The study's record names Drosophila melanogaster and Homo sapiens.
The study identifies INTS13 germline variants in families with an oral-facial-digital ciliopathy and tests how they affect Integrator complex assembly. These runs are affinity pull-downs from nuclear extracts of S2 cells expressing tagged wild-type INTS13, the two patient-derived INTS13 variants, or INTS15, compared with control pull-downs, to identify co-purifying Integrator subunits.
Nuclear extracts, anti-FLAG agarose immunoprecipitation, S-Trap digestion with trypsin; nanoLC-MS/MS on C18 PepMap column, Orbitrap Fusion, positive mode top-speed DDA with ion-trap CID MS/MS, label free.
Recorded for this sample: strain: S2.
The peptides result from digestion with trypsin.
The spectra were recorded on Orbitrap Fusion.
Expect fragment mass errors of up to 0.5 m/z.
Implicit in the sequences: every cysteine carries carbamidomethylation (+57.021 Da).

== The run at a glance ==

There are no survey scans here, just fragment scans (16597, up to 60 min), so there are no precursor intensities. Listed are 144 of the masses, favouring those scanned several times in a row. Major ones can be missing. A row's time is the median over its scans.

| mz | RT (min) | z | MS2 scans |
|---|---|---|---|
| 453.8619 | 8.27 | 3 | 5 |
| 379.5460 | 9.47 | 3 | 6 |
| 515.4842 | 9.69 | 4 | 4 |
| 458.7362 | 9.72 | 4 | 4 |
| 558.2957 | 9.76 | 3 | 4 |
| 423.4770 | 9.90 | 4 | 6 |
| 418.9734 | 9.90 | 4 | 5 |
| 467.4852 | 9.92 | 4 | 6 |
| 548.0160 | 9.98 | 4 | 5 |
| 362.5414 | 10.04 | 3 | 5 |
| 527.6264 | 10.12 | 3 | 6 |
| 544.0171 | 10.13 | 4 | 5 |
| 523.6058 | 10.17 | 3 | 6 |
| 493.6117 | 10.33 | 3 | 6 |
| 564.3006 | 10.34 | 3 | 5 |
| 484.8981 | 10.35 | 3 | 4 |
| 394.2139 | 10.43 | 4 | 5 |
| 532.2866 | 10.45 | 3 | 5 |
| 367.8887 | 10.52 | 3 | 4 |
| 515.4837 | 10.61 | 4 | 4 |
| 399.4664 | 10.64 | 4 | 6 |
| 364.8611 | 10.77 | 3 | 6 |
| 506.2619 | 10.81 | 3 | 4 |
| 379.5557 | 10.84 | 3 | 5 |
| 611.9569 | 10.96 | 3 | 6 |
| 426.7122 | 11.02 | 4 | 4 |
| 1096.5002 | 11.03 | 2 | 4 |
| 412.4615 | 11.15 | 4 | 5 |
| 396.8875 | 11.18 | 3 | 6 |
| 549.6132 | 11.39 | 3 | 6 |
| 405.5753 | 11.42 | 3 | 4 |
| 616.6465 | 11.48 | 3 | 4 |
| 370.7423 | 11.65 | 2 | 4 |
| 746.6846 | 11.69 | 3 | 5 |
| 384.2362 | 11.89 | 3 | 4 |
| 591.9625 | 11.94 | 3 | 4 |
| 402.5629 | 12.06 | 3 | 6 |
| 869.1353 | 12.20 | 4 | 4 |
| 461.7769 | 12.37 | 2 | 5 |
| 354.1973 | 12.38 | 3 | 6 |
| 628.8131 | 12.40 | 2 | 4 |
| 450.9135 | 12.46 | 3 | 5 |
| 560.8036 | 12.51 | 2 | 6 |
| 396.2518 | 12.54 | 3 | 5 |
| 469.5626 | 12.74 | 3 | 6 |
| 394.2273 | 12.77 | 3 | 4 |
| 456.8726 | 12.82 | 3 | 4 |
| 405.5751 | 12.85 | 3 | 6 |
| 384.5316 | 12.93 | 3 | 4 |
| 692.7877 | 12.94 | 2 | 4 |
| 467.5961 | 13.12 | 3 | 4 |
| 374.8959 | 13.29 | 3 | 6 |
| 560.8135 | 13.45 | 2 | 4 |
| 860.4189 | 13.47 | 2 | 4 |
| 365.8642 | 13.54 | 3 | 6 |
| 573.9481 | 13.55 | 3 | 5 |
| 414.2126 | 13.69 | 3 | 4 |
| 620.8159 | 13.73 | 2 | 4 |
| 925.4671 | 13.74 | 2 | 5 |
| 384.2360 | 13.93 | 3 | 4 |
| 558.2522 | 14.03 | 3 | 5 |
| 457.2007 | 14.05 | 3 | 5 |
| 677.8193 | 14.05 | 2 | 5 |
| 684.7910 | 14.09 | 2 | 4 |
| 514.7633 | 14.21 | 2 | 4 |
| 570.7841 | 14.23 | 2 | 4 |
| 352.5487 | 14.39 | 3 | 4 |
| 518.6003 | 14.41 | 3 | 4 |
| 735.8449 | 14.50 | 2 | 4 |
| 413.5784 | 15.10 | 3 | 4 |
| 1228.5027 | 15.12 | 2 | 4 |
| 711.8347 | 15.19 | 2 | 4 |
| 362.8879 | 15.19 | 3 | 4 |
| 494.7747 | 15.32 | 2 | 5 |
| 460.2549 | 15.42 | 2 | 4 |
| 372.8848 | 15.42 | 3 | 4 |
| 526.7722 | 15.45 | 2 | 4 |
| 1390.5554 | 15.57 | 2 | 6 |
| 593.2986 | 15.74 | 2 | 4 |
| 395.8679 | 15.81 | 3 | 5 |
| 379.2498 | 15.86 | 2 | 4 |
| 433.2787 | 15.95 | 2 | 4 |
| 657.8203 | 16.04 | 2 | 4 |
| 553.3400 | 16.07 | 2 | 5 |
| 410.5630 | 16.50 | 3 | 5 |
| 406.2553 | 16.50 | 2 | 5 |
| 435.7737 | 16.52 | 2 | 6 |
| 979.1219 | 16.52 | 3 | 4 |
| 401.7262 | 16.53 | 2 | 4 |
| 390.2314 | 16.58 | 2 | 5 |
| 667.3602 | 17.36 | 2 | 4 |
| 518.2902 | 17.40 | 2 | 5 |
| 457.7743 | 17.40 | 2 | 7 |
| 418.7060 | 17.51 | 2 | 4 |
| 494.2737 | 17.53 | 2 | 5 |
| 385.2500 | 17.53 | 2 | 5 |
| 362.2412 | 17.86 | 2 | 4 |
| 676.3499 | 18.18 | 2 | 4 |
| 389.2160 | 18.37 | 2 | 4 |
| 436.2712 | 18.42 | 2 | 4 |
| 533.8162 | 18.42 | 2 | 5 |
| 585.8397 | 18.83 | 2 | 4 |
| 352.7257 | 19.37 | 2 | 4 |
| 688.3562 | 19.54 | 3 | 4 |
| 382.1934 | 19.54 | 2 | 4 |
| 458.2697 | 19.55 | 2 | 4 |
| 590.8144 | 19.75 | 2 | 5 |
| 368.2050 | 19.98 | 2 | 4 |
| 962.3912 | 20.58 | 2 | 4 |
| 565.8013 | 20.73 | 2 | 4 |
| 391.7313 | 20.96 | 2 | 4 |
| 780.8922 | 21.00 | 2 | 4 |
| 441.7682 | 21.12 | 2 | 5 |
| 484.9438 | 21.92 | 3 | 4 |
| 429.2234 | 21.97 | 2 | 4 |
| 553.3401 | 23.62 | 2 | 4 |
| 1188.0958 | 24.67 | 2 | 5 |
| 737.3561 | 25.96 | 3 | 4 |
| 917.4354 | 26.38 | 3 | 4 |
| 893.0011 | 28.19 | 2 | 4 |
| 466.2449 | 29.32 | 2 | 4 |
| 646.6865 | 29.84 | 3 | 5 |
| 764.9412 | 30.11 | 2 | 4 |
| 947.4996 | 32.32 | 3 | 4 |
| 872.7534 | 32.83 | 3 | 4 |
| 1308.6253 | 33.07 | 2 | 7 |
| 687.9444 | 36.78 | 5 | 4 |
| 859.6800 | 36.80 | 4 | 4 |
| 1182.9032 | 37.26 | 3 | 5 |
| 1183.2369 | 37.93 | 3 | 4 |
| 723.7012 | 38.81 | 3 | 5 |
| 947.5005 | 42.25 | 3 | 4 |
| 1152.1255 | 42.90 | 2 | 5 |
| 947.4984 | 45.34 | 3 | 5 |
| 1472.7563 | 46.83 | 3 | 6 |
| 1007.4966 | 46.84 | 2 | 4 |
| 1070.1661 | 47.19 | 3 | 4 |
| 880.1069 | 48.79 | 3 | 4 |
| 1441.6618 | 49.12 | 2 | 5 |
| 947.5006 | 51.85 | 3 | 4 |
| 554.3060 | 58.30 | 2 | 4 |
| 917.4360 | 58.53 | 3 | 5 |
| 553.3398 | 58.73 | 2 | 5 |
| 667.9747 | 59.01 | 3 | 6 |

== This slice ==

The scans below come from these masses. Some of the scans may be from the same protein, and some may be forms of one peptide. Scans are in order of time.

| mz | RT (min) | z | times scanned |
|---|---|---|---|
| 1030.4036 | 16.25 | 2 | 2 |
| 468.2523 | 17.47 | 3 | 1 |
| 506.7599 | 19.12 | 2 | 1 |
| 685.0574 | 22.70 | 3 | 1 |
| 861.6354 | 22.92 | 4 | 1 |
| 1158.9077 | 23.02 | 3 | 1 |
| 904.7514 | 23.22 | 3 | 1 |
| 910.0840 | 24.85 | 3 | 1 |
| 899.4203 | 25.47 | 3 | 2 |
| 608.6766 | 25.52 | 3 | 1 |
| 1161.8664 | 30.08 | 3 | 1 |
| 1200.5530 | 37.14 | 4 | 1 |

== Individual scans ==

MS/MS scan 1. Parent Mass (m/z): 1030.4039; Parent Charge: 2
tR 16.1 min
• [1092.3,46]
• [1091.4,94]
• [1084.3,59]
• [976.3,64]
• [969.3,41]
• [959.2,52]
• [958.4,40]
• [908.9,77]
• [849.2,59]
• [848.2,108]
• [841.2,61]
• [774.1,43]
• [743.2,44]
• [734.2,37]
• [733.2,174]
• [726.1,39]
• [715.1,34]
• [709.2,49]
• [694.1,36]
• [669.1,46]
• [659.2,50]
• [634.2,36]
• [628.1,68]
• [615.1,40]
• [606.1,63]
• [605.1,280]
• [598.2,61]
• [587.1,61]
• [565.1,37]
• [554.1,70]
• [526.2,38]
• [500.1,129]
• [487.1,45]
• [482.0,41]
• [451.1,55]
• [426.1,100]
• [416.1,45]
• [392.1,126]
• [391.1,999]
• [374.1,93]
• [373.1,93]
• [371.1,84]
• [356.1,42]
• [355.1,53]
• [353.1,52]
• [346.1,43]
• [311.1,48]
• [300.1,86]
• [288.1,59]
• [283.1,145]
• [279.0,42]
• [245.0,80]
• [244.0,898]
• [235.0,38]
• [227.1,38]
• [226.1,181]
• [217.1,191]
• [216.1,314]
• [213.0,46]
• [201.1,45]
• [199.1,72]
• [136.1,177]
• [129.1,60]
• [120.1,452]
Matches: {"NEFYDGDQDQDKPDSAES": "high, 99%"}
Source protein: Histone deacetylase (HDAC3, Q9VNC2)
Peaks accounted for:
120.1 → immonium F
136.1 → immonium Y
216.1 → a2
226.1 → b2-H2O
235.0 → y2
244.0 → b2
288.1 → y3-H2O
373.1 → b3-H2O
391.1 → b3
392.1 → b3 13C
526.2 → a4
554.1 → b4
587.1 → y6-H2O
605.1 → y6
606.1 → y6 13C
669.1 → b5
709.2 → b6-NH3
726.1 → b6
733.2 → y7
734.2 → y7 13C
841.2 → b7
848.2 → y8
849.2 → y8 13C
908.9 → y16 2+
958.4 → y9-H2O
959.2 → y9-NH3
969.3 → b8
976.3 → y9
1084.3 → b9
1091.4 → y10
1092.3 → y10 13C

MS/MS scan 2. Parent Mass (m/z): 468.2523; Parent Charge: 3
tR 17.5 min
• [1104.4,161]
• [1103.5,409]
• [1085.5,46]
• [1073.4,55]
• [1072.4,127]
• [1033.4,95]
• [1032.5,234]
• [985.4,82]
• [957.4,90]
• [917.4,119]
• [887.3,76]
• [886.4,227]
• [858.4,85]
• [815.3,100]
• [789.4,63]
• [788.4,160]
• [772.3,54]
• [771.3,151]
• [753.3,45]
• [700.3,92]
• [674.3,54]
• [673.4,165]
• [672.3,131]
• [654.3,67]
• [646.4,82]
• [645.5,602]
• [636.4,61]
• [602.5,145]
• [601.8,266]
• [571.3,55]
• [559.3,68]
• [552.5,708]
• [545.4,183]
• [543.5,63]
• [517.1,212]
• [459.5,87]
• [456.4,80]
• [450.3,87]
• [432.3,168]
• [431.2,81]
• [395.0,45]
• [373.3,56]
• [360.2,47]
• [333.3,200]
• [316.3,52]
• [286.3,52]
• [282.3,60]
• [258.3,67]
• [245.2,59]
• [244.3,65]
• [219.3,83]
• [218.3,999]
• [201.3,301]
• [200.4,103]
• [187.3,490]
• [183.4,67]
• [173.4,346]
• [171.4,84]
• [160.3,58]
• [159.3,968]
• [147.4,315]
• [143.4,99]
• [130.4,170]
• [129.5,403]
Matches: {"ISVADEDKLVDAK": "high, 99%"}
Source protein: Histone deacetylase (HDAC3, Q9VNC2)
Peaks accounted for:
147.4 → y1
173.4 → a2
201.3 → b2
218.3 → y2
282.3 → b3-H2O
316.3 → y3-NH3
333.3 → y3
395.0 → y7 2+
432.3 → y4
450.3 → y8-H2O 2+
459.5 → y8 2+
517.1 → y9 2+
543.5 → y10-H2O 2+
545.4 → y5
552.5 → y10 2+
601.8 → y11 2+
636.4 → y12-H2O 2+
645.5 → y12 2+
673.4 → y6
674.3 → y6 13C
788.4 → y7
789.4 → y7 13C
858.4 → b8
917.4 → y8
1032.5 → y9
1033.4 → y9 13C
1103.5 → y10
1104.4 → y10 13C

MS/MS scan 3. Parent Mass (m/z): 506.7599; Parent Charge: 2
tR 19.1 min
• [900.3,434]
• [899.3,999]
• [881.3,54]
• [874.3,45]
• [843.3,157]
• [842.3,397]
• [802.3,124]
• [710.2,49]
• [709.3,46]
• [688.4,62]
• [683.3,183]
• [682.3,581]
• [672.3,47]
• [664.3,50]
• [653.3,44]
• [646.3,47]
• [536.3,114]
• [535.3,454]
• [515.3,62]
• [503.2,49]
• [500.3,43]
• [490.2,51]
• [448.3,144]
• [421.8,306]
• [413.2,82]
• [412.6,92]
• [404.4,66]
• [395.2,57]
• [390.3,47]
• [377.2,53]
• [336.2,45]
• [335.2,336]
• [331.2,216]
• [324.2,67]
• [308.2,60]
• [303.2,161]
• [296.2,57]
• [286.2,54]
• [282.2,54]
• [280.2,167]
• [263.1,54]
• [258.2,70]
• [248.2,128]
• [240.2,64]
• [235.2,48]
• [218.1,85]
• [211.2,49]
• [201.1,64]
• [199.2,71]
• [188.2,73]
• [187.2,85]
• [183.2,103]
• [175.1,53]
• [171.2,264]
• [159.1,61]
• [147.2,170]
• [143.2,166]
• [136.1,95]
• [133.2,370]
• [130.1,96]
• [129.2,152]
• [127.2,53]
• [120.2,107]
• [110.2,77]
Matches: {"LGCFSLSTK": "high, 99%"}
Source protein: Histone deacetylase (HDAC3, Q9VNC2)
Peaks accounted for:
120.2 → immonium F
129.2 → y1-H2O
143.2 → a2
147.2 → y1
171.2 → b2
248.2 → y2
303.2 → a3
331.2 → b3
335.2 → y3
421.8 → y7 2+
448.3 → y4
535.3 → y5
536.3 → y5 13C
664.3 → y6-H2O
682.3 → y6
683.3 → y6 13C
842.3 → y7
843.3 → y7 13C
899.3 → y8
900.3 → y8 13C

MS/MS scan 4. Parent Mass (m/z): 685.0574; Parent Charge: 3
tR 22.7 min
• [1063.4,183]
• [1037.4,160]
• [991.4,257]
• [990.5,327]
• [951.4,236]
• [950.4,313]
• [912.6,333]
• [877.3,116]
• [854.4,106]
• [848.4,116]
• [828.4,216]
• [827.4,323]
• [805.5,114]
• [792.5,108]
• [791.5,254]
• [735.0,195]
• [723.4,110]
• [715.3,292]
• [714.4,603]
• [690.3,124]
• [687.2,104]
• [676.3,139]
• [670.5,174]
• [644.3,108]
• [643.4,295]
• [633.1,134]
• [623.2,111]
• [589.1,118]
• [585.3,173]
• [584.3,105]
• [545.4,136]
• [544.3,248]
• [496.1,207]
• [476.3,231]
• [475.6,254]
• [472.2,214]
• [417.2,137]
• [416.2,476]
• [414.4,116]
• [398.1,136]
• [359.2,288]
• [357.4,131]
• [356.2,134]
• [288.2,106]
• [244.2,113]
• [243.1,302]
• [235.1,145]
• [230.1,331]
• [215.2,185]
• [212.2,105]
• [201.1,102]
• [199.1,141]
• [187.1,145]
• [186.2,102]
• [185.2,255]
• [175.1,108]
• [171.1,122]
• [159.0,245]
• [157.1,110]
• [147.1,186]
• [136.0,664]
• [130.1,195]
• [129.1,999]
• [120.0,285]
Matches: {"TKEIIEYSVYLAVKPTAK": "high, 99%"}
Source protein: Host cell factor (Hcf, Q9V4C8)
Peaks accounted for:
129.1 → y1-H2O
136.0 → immonium Y
147.1 → y1
230.1 → b2
359.2 → b3
414.4 → y8 2+
416.2 → y4
417.2 → y4 13C
472.2 → b4
544.3 → y5
585.3 → b5
589.1 → y11 2+
643.4 → y6
644.3 → y6 13C
670.5 → y12 2+ or b11 2+
714.4 → b6 or y7
735.0 → y13 2+
791.5 → y14 2+
827.4 → y8
828.4 → y8 13C
848.4 → y15 2+
877.3 → b7
912.6 → y16 2+
990.5 → y9
991.4 → y9 13C

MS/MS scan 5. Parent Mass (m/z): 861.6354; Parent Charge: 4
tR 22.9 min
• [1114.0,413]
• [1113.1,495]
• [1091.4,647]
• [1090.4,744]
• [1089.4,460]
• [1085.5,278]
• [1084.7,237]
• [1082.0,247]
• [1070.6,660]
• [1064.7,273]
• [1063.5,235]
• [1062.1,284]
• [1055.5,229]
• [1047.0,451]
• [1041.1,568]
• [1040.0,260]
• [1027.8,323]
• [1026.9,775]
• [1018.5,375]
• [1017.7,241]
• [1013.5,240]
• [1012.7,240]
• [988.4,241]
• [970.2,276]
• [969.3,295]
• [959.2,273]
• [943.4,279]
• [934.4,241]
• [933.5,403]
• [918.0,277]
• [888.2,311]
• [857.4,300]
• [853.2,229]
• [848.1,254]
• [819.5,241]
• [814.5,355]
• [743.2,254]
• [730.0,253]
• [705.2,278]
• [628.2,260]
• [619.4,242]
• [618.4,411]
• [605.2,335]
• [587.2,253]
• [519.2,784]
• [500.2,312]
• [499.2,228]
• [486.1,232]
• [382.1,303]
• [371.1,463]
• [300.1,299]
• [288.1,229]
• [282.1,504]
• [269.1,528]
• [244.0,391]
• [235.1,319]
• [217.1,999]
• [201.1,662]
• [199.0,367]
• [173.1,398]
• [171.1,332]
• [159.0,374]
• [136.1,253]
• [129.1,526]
Against scan 1, the neutral mass is about 1383.72 Da heavier. The peaks in common include that scan's y2, y6 and y10.
Matches: {"ISVADEDKLVDAKNEFYDGDQDQDKPDSAES": "high, 99%"}
Source protein: Histone deacetylase (HDAC3, Q9VNC2)
Peaks accounted for:
136.1 → immonium Y
173.1 → a2
201.1 → b2
235.1 → y2
282.1 → b3-H2O
288.1 → y3-H2O
300.1 → b3
371.1 → b4
486.1 → b5
587.2 → y6-H2O or a6
605.2 → y6
730.0 → y19 3+
814.5 → b15 2+
857.4 → parent-H2O 4+
888.2 → b16 2+
943.4 → a9
969.3 → b17 2+
1026.9 → b18 2+
1055.5 → b19 2+
1070.6 → b10 or b29 3+
1082.0 → y29 3+
1085.5 → y19-H2O 2+
1091.4 → y10
1113.1 → b20 2+

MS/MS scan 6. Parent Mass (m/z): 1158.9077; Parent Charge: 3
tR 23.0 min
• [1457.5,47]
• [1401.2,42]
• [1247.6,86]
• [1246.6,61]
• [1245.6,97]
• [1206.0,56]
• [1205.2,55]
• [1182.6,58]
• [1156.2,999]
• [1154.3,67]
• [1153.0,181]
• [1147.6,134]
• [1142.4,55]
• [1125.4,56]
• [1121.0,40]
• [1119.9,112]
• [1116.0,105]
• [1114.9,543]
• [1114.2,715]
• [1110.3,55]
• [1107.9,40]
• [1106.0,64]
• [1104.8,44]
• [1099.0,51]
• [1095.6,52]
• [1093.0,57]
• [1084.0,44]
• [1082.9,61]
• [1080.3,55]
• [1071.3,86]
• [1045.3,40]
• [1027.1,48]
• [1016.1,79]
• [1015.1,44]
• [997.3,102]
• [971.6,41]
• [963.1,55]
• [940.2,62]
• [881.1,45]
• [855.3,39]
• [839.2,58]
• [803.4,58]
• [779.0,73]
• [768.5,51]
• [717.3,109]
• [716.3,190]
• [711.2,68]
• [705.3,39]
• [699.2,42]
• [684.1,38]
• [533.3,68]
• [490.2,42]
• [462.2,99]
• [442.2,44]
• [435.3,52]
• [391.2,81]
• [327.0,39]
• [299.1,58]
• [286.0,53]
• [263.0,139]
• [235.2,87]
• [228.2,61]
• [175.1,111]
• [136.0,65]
Matches: {"VYVGAANQCTVPNASLSNAHVDCSNKPAIIFR via the M+1 peak": "fairly high, 85%"}
Source protein: Host cell factor (Hcf, Q9V4C8)
Peaks accounted for:
136.0 → immonium Y
175.1 → y1
235.2 → a2
263.0 → b2
391.2 → a4
435.3 → y3
462.2 → a5
490.2 → b5
716.3 → y6
717.3 → y6 13C
779.0 → y13 2+
803.4 → b8
1015.1 → y18 2+
1071.3 → y30 3+
1156.2 → y21 2+
1247.6 → y23-NH3 2+ or y23-H2O 2+

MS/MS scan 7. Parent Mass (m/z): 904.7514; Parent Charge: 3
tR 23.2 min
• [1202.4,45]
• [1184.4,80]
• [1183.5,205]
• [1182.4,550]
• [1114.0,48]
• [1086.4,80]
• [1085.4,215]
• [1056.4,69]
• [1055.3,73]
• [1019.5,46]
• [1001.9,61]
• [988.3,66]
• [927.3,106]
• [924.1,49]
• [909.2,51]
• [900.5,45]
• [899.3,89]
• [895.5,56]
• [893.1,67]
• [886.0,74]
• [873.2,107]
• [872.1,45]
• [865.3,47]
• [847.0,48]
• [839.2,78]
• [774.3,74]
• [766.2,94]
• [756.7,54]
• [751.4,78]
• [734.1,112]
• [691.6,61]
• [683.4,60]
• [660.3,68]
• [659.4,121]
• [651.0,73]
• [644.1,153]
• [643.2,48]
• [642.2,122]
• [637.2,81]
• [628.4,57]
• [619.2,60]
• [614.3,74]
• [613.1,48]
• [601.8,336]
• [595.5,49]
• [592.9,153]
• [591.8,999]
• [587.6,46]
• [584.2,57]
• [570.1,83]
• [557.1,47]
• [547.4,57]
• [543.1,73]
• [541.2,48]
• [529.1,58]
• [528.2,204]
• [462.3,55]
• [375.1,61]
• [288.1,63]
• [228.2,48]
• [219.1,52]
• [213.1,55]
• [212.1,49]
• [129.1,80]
Matches: {"MCQHSPSVQM[+15.9949]VQTPPDVDLEELR": "high, 99%"}
Source protein: Histone deacetylase (HDAC3, Q9VNC2)
Peaks accounted for:
288.1 → y2
528.2 → y4-H2O or b9 2+
543.1 → y9 2+
557.1 → b4
591.8 → y10 2+
601.8 → b10 2+
644.1 → b5
659.4 → y5
660.3 → y5 13C
766.2 → b13 2+
774.3 → y6
873.2 → y7
909.2 → b8-H2O
927.3 → b8
1055.3 → b9
1085.4 → y9
1086.4 → y9 13C
1182.4 → y10
1183.5 → y10 13C
1202.4 → b10

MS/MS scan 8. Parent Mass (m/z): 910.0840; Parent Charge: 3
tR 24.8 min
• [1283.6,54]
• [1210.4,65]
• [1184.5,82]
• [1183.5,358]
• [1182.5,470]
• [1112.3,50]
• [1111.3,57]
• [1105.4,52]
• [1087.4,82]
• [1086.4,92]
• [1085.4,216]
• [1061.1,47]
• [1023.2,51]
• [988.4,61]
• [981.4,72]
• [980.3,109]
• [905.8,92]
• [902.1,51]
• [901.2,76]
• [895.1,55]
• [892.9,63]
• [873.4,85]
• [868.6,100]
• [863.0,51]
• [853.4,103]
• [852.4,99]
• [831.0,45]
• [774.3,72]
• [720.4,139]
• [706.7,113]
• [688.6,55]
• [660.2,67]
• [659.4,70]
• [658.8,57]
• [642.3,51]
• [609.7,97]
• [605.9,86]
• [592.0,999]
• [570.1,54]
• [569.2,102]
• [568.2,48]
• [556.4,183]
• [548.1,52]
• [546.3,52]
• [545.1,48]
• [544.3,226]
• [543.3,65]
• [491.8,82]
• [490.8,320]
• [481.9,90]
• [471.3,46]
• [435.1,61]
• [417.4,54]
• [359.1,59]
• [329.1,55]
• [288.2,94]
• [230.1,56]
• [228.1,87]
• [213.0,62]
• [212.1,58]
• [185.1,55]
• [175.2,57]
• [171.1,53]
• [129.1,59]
Against scan 7, the neutral mass is about 16.00 Da heavier. The peaks in common include scan 7's y2, y6, y7, y9, y9 2+, y10 and y10 2+. Shifted by that mass, divided by the ion's charge: scan 7's b10 2+ to 609.7.
Matches: {"M[+15.9949]CQHSPSVQM[+15.9949]VQTPPDVDLEELR": "high, 98%"}
Source protein: Histone deacetylase (HDAC3, Q9VNC2)
Peaks accounted for:
175.2 → y1
288.2 → y2
543.3 → y9 2+
546.3 → y4
592.0 → y10 2+
609.7 → b10 2+
706.7 → y12 2+
774.3 → y6
873.4 → y7
988.4 → y8
1085.4 → y9
1086.4 → y9 13C
1182.5 → y10
1183.5 → y10 13C
1283.6 → y11

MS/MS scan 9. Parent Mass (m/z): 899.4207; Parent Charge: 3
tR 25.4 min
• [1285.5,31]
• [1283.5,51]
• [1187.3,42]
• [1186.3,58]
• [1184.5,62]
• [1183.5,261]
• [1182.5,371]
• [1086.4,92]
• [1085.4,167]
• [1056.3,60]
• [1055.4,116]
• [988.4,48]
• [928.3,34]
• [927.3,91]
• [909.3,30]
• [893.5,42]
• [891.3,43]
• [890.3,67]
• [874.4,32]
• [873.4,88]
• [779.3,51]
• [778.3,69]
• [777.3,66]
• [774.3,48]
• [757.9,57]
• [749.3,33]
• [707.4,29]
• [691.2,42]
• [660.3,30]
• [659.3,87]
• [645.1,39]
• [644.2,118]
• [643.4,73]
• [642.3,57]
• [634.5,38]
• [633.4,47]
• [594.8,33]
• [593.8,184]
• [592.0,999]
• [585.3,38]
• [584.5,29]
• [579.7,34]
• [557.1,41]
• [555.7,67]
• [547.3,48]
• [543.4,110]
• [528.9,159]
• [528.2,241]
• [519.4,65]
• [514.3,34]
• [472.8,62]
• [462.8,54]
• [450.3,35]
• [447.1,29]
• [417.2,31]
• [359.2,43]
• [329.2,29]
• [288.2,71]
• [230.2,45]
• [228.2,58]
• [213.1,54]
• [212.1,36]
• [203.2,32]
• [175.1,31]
Relative to scan 7, the neutral mass is about 15.99 Da lighter. Recurring here: scan 7's y2, y5, y6, y7, y9, y9 2+, y10 and y10 2+. Shifted by that mass, divided by the ion's charge: scan 7's b10 to 1186.3, b10 2+ to 593.8, b13 2+ to 757.9.
Matches: {"MCQHSPSVQMVQTPPDVDLEELR": "high, 99%"}
Source protein: Histone deacetylase (HDAC3, Q9VNC2)
Peaks accounted for:
175.1 → y1
288.2 → y2
417.2 → y3
528.2 → y4-H2O or b9 2+
543.4 → y9 2+
557.1 → b4
592.0 → y10 2+
593.8 → b10 2+
643.4 → b11 2+
644.2 → b5
645.1 → b5 13C
659.3 → y5
660.3 → y5 13C
707.4 → b12 2+
757.9 → b13 2+
774.3 → y6
873.4 → y7
874.4 → y7 13C
909.3 → b8-H2O
927.3 → b8
928.3 → b8 13C
988.4 → y8
1055.4 → b9
1056.3 → b9 13C
1085.4 → y9
1086.4 → y9 13C
1182.5 → y10
1183.5 → y10 13C
1186.3 → b10
1187.3 → b10 13C
1285.5 → b11

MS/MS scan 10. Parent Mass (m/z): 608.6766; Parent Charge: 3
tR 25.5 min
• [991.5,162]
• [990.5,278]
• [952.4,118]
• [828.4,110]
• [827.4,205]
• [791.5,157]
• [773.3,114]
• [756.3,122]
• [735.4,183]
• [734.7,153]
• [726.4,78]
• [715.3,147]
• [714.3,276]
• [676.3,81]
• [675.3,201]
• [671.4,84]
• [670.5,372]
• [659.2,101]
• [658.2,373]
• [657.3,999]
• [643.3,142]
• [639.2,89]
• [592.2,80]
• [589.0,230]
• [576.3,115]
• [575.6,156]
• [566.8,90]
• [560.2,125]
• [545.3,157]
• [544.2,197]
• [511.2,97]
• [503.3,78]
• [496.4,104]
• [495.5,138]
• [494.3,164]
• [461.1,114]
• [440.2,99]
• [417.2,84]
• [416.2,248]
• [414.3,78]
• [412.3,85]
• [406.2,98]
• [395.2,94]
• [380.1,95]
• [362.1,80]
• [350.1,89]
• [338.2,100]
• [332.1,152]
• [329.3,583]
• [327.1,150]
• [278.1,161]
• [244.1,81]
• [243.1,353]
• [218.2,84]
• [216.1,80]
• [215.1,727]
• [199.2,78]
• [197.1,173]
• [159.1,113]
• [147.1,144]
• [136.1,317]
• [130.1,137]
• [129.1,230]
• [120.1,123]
Relative to scan 4, the neutral mass is about 229.14 Da lighter. The peaks in common include scan 4's y4, y5, y6, y8, y8 2+, y9, y11 2+ and y14 2+. Shifted by that mass: scan 4's b4 to 243.1 (b2 here).
Matches: {"EIIEYSVYLAVKPTAK": "high, 99%"}
Source protein: Host cell factor (Hcf, Q9V4C8)
Peaks accounted for:
136.1 → immonium Y
147.1 → y1
215.1 → a2
218.2 → y2
243.1 → b2
338.2 → b3-H2O
414.3 → y8 2+
416.2 → y4
417.2 → y4 13C
544.2 → y5
589.0 → y11 2+
643.3 → y6
670.5 → y12 2+
714.3 → y7
715.3 → y7 13C
735.4 → b6 or y13 2+
791.5 → y14 2+
827.4 → y8
828.4 → y8 13C
990.5 → y9
991.5 → y9 13C

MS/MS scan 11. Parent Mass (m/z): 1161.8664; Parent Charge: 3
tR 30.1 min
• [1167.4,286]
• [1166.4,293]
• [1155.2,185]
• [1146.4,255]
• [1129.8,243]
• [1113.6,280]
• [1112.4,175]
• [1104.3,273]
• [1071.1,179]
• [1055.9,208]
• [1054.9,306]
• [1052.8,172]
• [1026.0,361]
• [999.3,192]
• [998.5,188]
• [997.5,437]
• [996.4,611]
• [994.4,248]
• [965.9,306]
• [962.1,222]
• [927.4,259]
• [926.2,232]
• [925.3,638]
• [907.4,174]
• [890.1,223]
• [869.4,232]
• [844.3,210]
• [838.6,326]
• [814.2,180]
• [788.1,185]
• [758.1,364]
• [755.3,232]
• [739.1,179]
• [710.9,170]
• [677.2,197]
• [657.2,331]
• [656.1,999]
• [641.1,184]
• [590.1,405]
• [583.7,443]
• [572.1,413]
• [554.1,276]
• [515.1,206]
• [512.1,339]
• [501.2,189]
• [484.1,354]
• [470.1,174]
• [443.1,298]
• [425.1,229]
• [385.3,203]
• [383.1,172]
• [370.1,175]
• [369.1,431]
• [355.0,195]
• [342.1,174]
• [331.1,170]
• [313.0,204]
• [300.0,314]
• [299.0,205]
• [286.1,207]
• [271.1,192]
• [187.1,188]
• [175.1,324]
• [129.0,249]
Matches: {"GSGSGDEPTTSQATQSAGDAVQAVDGLAGLVGDDGHR": "fairly high, 90%"}
Source protein: Uncharacterized protein, isoform C (Dmel\CG17233, Q9VWA0)
Peaks accounted for:
175.1 → y1
300.0 → y5 2+
369.1 → y3
443.1 → b6-H2O
484.1 → y4
572.1 → b7-H2O
583.7 → y12 2+
590.1 → b7
656.1 → y6
657.2 → y6 13C
755.3 → y7
788.1 → b9
925.3 → y9
926.2 → y9 13C
996.4 → y10
997.5 → y10 13C
1052.8 → b23 2+
1104.3 → b12
1155.2 → y24 2+
1166.4 → y12

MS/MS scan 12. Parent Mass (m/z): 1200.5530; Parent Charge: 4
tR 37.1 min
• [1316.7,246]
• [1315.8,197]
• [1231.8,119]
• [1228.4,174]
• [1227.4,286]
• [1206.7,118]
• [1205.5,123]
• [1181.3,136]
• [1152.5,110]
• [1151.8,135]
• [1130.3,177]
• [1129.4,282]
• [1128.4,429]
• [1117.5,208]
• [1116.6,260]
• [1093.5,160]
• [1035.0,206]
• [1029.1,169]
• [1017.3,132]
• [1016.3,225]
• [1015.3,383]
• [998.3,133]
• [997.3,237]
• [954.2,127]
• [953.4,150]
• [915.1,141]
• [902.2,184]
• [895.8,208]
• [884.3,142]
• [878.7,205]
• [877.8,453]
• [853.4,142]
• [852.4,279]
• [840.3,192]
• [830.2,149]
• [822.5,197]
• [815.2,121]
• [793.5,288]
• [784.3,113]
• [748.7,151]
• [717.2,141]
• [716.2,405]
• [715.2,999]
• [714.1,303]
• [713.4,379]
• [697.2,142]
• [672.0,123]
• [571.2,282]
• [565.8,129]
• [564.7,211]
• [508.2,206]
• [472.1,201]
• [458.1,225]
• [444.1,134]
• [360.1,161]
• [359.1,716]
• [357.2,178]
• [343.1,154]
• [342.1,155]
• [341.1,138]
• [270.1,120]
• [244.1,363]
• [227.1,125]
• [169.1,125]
Matches: {"CWTHETSLLVDQDIENDLPATEYYDFFAPDFTLHPEINSR": "high, 99%"}
Source protein: Histone deacetylase (HDAC3, Q9VNC2)
Peaks accounted for:
244.1 → y2-H2O
472.1 → y4-NH3
508.2 → b8 2+
564.7 → b9 2+
713.4 → y12 2+
714.1 → b5
715.2 → y6
716.2 → y6 13C
748.7 → y13 2+
793.5 → b13 2+
815.2 → b6
852.4 → y7
853.4 → y7 13C
877.8 → y22 3+
895.8 → y15 2+
902.2 → b7
953.4 → y16 2+ or y24 3+
997.3 → b8-H2O
998.3 → b8-H2O 13C
1015.3 → b8
1016.3 → b8 13C
1116.6 → y18 2+
1128.4 → b9
1129.4 → b9 13C
1227.4 → b10
1228.4 → b10 13C
1231.8 → y20 2+
1315.8 → y22 2+

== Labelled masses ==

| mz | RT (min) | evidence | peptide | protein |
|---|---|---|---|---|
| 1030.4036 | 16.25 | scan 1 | NEFYDGDQDQDKPDSAES | HDAC3 |
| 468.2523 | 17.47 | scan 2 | ISVADEDKLVDAK | HDAC3 |
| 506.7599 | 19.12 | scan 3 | LGCFSLSTK | HDAC3 |
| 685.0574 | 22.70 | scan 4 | TKEIIEYSVYLAVKPTAK | Hcf |
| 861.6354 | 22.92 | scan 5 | ISVADEDKLVDAKNEFYDGDQDQDKPDSAES | HDAC3 |
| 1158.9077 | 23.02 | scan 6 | VYVGAANQCTVPNASLSNAHVDCSNKPAIIFR via the M+1 peak | Hcf |
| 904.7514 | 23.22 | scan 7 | MCQHSPSVQM[+15.9949]VQTPPDVDLEELR | HDAC3 |
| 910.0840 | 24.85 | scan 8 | M[+15.9949]CQHSPSVQM[+15.9949]VQTPPDVDLEELR | HDAC3 |
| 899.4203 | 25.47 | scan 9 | MCQHSPSVQMVQTPPDVDLEELR | HDAC3 |
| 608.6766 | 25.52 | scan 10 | EIIEYSVYLAVKPTAK | Hcf |
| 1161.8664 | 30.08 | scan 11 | GSGSGDEPTTSQATQSAGDAVQAVDGLAGLVGDDGHR | Uncharacterized protein, isoform C (Q9VWA0) |
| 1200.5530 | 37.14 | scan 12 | CWTHETSLLVDQDIENDLPATEYYDFFAPDFTLHPEINSR | HDAC3 |

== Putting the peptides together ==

- Scans 1, 2, 3, 5, 7, 8, 9 and 12: 6 peptides of Histone deacetylase (HDAC3, Q9VNC2). These scans cover residues 271-279, 311-350, 373-395 and 408-438 of its 438 residues.
- Scans 4, 6 and 10: 3 peptides of Host cell factor (Hcf, Q9V4C8). These scans cover residues 1372-1389 and 1403-1434 of its 1500 residues.